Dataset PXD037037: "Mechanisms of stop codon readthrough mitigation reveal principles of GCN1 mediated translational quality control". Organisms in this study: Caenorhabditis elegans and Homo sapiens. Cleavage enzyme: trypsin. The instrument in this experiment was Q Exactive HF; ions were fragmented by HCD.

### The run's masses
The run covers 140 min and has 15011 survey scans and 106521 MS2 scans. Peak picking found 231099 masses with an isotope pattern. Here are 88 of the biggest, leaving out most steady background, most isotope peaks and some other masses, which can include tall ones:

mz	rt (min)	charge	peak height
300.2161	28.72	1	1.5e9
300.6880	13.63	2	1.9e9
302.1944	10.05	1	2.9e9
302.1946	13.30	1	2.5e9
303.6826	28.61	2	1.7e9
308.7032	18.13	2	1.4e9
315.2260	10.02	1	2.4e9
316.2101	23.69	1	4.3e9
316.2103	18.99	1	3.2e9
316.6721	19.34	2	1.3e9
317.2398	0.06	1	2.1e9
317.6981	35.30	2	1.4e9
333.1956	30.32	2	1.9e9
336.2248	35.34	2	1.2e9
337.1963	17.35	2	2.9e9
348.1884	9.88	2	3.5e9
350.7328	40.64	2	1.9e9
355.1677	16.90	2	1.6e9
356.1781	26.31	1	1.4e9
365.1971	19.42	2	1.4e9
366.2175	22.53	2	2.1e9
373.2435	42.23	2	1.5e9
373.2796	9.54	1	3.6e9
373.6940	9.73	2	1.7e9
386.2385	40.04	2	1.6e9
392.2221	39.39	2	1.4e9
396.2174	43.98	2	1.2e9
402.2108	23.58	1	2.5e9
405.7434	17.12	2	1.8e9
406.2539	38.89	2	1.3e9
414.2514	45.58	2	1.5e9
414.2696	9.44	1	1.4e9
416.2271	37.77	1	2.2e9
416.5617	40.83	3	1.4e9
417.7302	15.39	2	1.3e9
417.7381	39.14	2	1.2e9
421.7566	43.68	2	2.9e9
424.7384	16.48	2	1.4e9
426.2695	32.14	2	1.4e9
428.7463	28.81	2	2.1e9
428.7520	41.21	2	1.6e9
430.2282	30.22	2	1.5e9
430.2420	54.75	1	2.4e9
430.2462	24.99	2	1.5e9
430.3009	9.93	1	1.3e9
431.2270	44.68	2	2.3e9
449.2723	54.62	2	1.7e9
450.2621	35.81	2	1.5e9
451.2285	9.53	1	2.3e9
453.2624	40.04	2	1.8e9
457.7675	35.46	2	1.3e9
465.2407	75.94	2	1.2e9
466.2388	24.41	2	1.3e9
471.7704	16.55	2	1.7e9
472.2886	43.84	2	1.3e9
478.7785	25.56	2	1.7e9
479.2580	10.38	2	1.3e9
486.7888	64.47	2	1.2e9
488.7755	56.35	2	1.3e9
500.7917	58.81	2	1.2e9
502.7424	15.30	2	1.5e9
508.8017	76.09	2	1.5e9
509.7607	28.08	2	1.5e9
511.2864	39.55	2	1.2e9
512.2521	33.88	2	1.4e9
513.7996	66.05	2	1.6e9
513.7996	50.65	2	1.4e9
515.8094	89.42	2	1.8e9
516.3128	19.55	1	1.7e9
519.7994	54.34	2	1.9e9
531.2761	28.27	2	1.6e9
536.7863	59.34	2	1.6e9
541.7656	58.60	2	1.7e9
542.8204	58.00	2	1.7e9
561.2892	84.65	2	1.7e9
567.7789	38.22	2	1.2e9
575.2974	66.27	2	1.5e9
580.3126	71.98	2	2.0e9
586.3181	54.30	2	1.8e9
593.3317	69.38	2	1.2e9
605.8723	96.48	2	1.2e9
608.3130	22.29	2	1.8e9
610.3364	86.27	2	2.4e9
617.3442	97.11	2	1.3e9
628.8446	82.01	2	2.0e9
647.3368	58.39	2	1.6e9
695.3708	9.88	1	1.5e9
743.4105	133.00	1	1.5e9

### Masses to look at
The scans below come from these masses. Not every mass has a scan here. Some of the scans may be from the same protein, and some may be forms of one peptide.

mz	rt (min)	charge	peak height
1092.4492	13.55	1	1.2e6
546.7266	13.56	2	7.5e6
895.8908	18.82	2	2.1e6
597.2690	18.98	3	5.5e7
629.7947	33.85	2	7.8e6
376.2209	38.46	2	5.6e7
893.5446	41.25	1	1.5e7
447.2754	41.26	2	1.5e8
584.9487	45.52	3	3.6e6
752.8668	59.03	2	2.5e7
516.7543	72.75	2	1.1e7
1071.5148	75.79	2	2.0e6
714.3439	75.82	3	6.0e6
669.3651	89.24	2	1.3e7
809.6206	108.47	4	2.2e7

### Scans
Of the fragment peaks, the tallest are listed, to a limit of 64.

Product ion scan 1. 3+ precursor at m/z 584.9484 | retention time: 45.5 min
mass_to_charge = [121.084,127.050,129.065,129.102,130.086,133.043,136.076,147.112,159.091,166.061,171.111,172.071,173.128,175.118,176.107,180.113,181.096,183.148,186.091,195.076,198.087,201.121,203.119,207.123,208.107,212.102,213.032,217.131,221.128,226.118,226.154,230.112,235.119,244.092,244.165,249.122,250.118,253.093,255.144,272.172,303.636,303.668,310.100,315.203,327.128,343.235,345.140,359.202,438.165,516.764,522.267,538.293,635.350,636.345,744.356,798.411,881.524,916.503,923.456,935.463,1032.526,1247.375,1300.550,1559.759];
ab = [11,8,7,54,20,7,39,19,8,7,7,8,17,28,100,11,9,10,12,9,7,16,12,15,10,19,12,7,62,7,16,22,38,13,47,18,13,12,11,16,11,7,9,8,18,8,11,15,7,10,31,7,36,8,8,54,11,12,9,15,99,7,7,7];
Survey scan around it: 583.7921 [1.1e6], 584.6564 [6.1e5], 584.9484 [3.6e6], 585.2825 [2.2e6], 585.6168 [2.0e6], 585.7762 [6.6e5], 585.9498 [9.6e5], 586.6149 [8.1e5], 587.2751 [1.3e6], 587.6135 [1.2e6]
Peptide candidates:
1. FTQDTQPHYIYSPR (99%)
Peaks accounted for:
1032.526: y8+
221.128: a2+
798.411: y6+
136.076: imm Y
635.350: y5+
522.267: y4+
175.118: y1+
249.122: b2+
327.128: internal-TQD-H2O
272.172: y2+
359.202: y3+
935.463: y7+
255.144: y2-NH3+
345.140: internal-TQD
516.764: y8++
744.356: y12-NH3++

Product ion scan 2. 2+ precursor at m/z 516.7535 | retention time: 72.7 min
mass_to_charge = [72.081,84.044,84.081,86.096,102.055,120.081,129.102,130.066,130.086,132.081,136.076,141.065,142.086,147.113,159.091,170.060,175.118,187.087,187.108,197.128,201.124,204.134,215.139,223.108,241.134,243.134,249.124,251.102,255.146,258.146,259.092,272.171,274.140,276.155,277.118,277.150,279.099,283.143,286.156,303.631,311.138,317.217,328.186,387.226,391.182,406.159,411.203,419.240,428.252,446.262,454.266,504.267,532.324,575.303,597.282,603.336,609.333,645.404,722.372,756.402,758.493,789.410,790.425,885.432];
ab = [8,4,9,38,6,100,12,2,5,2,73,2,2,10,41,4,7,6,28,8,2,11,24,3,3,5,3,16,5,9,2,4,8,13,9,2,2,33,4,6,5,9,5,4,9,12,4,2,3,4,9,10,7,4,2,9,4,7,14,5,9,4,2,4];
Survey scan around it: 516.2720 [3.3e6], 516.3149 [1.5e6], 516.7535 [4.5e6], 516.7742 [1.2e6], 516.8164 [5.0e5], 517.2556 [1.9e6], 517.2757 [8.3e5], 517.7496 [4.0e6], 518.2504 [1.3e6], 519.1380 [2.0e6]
Peptide candidates:
1. FYFEELGK (99%)
Peaks accounted for:
120.081: imm F
136.076: imm Y
86.096: imm L/I
283.143: a2+
187.108: y2-NH3+
215.139: internal-EL-CO
722.372: y6+
129.102: y1-H2O+
406.159: internal-FEE
204.134: y2+
147.113: y1+
277.118: internal-FE
317.217: y3+
84.081: imm K-NH3
102.055: imm E
311.138: b2+
243.134: internal-EL
130.086: y1-NH3+
84.044: imm E-H2O
446.262: y4+
575.303: y5+
885.432: y7+
428.252: y4-H2O+
249.124: internal-FE-CO
259.092: internal-EE

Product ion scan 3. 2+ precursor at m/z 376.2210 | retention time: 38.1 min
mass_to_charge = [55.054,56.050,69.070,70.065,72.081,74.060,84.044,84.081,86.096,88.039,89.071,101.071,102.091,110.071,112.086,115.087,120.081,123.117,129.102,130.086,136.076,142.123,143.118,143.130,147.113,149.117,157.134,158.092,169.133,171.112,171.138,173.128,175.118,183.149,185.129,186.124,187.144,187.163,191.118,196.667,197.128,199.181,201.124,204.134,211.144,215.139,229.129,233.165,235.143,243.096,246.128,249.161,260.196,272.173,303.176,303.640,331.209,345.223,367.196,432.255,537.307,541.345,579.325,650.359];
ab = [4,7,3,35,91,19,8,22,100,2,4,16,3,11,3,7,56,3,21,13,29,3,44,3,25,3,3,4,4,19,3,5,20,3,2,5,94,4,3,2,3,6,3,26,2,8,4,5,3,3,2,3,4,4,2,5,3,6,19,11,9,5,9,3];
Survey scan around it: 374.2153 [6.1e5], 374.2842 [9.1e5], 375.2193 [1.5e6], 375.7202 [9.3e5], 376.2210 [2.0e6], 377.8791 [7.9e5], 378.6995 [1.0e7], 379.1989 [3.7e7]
Peptide candidates:
1. TLGLYGK (45%)
2. another sequence or form (55%)
Peaks accounted for:
86.096: imm L/I
187.144: a2+
143.118: internal-LG-CO
136.076: imm Y
204.134: y2+
147.113: y1+
84.081: imm K-NH3
129.102: y1-H2O+
74.060: a1+
171.112: internal-LG
367.196: y3+
130.086: y1-NH3+
537.307: y5+
215.139: b2+
186.124: y2-H2O+
197.128: b2-H2O+

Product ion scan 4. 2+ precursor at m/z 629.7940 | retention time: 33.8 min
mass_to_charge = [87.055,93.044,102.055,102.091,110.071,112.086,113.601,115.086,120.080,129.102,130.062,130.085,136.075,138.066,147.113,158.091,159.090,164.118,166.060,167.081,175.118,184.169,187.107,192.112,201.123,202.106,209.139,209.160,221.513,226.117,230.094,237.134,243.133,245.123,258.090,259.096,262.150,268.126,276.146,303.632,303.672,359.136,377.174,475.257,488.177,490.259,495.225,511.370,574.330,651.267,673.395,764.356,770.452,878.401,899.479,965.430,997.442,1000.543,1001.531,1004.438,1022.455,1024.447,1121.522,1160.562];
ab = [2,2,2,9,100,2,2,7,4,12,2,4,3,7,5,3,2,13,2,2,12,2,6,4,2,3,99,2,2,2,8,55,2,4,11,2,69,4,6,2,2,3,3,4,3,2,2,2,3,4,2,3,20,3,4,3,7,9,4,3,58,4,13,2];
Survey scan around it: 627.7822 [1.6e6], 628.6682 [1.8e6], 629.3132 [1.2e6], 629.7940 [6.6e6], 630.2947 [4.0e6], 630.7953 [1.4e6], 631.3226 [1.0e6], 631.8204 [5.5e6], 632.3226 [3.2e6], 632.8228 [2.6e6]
Peptide candidates: not identified

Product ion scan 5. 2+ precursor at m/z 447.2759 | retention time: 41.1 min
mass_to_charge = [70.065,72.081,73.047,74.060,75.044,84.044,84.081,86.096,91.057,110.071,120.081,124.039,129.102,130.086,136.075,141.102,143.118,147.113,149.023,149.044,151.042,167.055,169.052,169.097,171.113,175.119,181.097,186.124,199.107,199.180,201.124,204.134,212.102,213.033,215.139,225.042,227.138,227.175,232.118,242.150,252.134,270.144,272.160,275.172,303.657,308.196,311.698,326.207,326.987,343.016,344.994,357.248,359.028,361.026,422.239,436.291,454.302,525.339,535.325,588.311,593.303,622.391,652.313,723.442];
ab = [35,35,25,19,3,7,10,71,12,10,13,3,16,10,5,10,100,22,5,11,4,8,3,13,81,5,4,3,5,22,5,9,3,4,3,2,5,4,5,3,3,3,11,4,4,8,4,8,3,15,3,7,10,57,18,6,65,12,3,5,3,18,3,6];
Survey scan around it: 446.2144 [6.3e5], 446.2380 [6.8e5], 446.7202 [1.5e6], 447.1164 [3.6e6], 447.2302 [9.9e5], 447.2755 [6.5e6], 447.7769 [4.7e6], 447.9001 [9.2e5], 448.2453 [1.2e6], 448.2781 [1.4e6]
Peptide candidates:
1. AVTPAPPIK (99%)
Peaks accounted for:
143.118: a2+
171.113: b2+
86.096: imm L/I
454.302: y4+
72.081: imm V
70.065: imm P
147.113: y1+
74.060: imm T
422.239: b5-H2O+
622.391: y6+
129.102: y1-H2O+
169.097: internal-PA
525.339: y5+
272.160: b3+
130.086: y1-NH3+
141.102: internal-PA-CO
84.081: imm K-NH3
308.196: internal-PPI
357.248: y3+
436.291: y4-H2O+
723.442: y7+
199.107: internal-TP
201.124: internal-VT
311.698: y6++
181.097: internal-TP-H2O
252.134: internal-TPA-H2O
270.144: internal-TPA

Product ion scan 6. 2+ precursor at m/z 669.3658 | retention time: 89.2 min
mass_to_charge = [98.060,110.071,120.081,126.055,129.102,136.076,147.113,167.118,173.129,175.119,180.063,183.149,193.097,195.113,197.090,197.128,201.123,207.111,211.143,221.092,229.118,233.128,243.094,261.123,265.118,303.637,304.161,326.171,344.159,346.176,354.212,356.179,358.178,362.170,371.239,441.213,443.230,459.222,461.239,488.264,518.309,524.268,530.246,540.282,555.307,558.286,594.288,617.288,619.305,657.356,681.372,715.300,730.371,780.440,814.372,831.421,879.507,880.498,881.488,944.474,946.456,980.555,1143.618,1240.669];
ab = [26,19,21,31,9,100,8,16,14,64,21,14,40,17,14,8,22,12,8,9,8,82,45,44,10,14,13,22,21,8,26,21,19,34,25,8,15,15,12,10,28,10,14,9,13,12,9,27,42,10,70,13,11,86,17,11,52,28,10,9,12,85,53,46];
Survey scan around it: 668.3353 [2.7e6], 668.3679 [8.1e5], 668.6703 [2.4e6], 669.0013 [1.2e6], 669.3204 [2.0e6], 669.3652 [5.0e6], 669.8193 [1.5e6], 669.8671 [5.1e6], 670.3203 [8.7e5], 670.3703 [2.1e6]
Peptide candidates:
1. PPYTVVYFPVR (99%)
Peaks accounted for:
136.076: imm Y
780.440: y6+
980.555: y8+
233.128: internal-PY-CO
681.372: y5+
175.119: y1+
1143.618: y9+
879.507: y7+
1240.669: y10+
261.123: internal-PY
362.170: internal-PYT
518.309: y4+
354.212: y3-NH3+
371.239: y3+
201.123: internal-TV
344.159: internal-PYT-H2O
120.081: imm F
358.178: b3+
195.113: b2+
167.118: a2+
459.222: b4+
173.129: internal-TV-CO
461.239: internal-PYTV
558.286: b5+
265.118: internal-YT
657.356: b6+
540.282: b5-H2O+
197.128: internal-PV
441.213: b4-H2O+
Another precursor seems to contribute: RM(ox)LAMPIDLDTLSPEER [z=3] - y2+ 304.161, b4+ 488.264, y5+ 617.288, b5+ 619.305, y6+ 730.371, y7+ 831.421, b8+ 944.474

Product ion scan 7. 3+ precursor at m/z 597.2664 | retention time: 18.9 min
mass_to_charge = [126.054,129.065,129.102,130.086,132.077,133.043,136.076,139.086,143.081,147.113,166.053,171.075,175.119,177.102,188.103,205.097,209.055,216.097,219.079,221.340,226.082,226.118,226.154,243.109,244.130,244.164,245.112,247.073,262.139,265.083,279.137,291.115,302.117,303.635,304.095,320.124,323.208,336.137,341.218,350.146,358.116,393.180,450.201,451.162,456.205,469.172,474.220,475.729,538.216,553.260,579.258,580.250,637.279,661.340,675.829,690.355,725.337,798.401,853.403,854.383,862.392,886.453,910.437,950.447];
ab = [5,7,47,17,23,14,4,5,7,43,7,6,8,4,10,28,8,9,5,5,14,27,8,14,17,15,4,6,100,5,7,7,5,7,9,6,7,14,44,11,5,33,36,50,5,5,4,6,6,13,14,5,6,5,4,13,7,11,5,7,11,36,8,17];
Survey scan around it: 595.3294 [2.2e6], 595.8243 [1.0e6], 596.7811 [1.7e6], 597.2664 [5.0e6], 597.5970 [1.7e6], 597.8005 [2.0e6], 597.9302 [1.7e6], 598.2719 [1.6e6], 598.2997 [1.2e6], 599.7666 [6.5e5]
Peptide candidates:
1. NTC(cam)PPKDDPQVM(ox)EDK (90%)
Peaks accounted for:
262.139: y2+
129.102: y1-H2O+
147.113: y1+
244.130: y2-H2O+
130.086: y1-NH3+
133.043: imm C(cam)
553.260: internal-PPKDD
798.401: y7-CH4SO+
862.392: y7+
188.103: a2+
216.097: b2+
323.208: internal-PPK
538.216: y4+
637.279: y5+
358.116: b3-H2O+
456.205: internal-PKDD
474.220: y4-CH4SO+
245.112: y2-NH3+

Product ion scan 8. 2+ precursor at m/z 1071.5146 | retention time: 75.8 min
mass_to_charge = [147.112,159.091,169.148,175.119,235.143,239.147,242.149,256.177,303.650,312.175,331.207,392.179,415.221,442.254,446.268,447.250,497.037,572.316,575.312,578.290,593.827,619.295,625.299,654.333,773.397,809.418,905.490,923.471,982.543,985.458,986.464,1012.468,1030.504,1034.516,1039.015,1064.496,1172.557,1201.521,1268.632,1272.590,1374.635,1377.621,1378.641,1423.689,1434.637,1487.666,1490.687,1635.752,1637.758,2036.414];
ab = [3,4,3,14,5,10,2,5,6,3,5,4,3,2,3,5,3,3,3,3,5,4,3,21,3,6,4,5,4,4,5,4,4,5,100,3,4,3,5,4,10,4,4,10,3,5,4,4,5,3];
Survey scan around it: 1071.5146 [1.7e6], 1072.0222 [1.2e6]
Peptide candidates:
1. VRWPDFNQEAYVGGTM(ox)VR with an M+1 precursor (80%)
2. another sequence or form (20%)
Peaks accounted for:
1039.015: precursor-CH4SO++
654.333: b5+
175.119: y1+
239.147: b2-NH3+
1423.689: y13-CH4SO+
1487.666: y13+
256.177: b2+
1172.557: b9+
619.295: y6-NH3+
159.091: imm W
1012.468: y17-H2O++
572.316: y6-CH4SO+
442.254: b3+

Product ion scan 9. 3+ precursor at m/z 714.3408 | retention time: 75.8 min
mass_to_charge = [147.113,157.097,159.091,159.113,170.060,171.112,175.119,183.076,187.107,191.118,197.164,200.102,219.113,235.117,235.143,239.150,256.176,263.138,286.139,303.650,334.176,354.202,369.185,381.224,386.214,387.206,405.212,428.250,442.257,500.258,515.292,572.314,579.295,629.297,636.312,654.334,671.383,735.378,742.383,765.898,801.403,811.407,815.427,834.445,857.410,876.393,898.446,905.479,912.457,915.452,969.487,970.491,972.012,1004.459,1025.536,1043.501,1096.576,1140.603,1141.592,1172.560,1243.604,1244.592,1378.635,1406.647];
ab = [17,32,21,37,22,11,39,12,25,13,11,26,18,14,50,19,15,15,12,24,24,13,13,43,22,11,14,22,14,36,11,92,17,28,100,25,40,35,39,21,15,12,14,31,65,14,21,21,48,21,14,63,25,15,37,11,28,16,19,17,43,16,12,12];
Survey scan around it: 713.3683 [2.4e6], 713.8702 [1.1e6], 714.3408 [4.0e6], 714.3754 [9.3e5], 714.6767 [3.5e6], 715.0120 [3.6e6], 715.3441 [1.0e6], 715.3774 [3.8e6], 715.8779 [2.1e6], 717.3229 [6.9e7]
Peptide candidates:
1. VRWPDFNQEAYVGGTM(ox)VR (90%)
Peaks accounted for:
636.312: y6+
572.314: y6-CH4SO+
1243.604: b10+
671.383: y7-CH4SO+
175.119: y1+
735.378: y7+
834.445: y8-CH4SO+
654.334: b5+
334.176: internal-AYV
905.479: y9-CH4SO+
898.446: y8+
915.452: b7+
159.091: imm W
239.150: b2-NH3+
1172.560: b9+
579.295: y5+
801.403: b6+
256.176: b2+
969.487: y9+
442.257: b3+
1406.647: b11+
1043.501: b8+
515.292: y5-CH4SO+

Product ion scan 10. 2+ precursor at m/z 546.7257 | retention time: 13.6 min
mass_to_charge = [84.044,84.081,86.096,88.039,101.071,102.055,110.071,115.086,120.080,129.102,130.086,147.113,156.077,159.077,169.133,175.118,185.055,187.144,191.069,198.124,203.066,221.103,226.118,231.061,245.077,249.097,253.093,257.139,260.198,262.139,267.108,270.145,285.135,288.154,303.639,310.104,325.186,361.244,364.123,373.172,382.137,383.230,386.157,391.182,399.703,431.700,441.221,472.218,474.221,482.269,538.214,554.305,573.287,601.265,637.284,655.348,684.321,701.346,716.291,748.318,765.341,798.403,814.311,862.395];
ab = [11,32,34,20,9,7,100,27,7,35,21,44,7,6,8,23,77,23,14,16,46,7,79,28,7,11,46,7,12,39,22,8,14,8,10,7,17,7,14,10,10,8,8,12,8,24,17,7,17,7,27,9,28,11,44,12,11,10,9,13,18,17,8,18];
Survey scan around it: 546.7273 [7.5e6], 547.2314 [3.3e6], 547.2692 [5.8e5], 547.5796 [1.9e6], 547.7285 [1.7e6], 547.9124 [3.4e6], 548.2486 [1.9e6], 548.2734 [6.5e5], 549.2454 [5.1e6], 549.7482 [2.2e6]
Compared with scan 7, the neutral mass is about 697.34 Da lighter. Recurring here: that scan's y1+, y2+, y4+, y5+ and y7+.
Peptide candidates:
1. DDPQVM(ox)EDK (90%)
Peaks accounted for:
203.066: a2+
637.284: y5+
147.113: y1+
262.139: y2+
129.102: y1-H2O+
84.081: imm K-NH3
573.287: y5-CH4SO+
231.061: b2+
538.214: y4+
431.700: y7++
130.086: y1-NH3+
88.039: a1+
862.395: y7+
765.341: y6+
325.186: internal-PQV
798.403: y7-CH4SO+
474.221: y4-CH4SO+
748.318: y6-NH3+
391.182: y3+
84.044: imm E-H2O
601.265: internal-PQVM(ox)E
701.346: y6-CH4SO+
373.172: y3-H2O+
101.071: imm Q
716.291: internal-PQVM(ox)ED
399.703: y7-CH4SO++
310.104: b3-H2O+
102.055: imm E
472.218: internal-PQVM(ox)

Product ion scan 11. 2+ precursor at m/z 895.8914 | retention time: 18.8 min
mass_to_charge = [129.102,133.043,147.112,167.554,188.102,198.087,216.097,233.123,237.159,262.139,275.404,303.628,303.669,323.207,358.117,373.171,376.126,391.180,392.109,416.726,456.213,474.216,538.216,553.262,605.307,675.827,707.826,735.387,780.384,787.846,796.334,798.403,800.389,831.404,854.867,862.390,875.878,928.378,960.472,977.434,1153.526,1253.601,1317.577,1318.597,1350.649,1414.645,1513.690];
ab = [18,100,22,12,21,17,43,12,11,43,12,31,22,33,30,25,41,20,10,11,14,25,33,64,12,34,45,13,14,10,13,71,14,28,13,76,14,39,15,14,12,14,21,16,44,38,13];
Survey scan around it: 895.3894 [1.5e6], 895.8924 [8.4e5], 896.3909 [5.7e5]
Peptide candidates:
1. NTC(cam)PPKDDPQVM(ox)EDK with an M+1 precursor (99%)
Peaks accounted for:
133.043: imm C(cam)
862.390: y7+
553.262: internal-PPKDD
707.826: y12++
1350.649: y12-CH4SO+
262.139: y2+
216.097: b2+
376.126: b3+
928.378: b8+
1414.645: y12+
675.827: y12-CH4SO++
538.216: y4+
323.207: internal-PPK
358.117: b3-H2O+
474.216: y4-CH4SO+
373.171: y3-H2O+
147.112: y1+
1317.577: y11+
188.102: a2+
391.180: y3+
129.102: y1-H2O+
198.087: b2-H2O+
1253.601: y11-CH4SO+
796.334: b7-NH3+
787.846: y13++
392.109: internal-M(ox)ED

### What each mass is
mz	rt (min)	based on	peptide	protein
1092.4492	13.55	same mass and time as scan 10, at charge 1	DDPQVM(ox)EDK	PRR3
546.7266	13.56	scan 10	DDPQVM(ox)EDK	PRR3
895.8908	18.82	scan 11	NTC(cam)PPKDDPQVM(ox)EDK with an M+1 precursor	PRR3
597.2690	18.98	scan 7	NTC(cam)PPKDDPQVM(ox)EDK	PRR3
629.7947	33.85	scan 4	no label	-
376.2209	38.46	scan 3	TLGLYGK (only a guess)	GSTP1 (or a close relative), if the peptide is right
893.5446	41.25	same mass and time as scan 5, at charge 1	AVTPAPPIK	NDUFA7
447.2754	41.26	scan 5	AVTPAPPIK	NDUFA7
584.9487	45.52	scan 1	FTQDTQPHYIYSPR	DYNC1H1
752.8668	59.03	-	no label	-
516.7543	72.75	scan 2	FYFEELGK	GALNT2
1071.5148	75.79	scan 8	VRWPDFNQEAYVGGTM(ox)VR with an M+1 precursor (uncertain)	GALNT2, if the peptide is right
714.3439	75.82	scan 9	VRWPDFNQEAYVGGTM(ox)VR	GALNT2
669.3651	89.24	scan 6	PPYTVVYFPVR	GSTP1
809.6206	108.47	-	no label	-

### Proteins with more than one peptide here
- Scans 2 and 9: 2 peptides of Polypeptide N-acetylgalactosaminyltransferase 2 (GALNT2, Q10471, Homo sapiens). These scans cover residues 76-93 and 316-323 of its 571 residues. Scan 8 may belong here too.
- Scans 7, 10 and 11: 2 peptides of Proline-rich protein 3 (PRR3, P79522, Homo sapiens). These scans cover residues 141-155 of its 188 residues.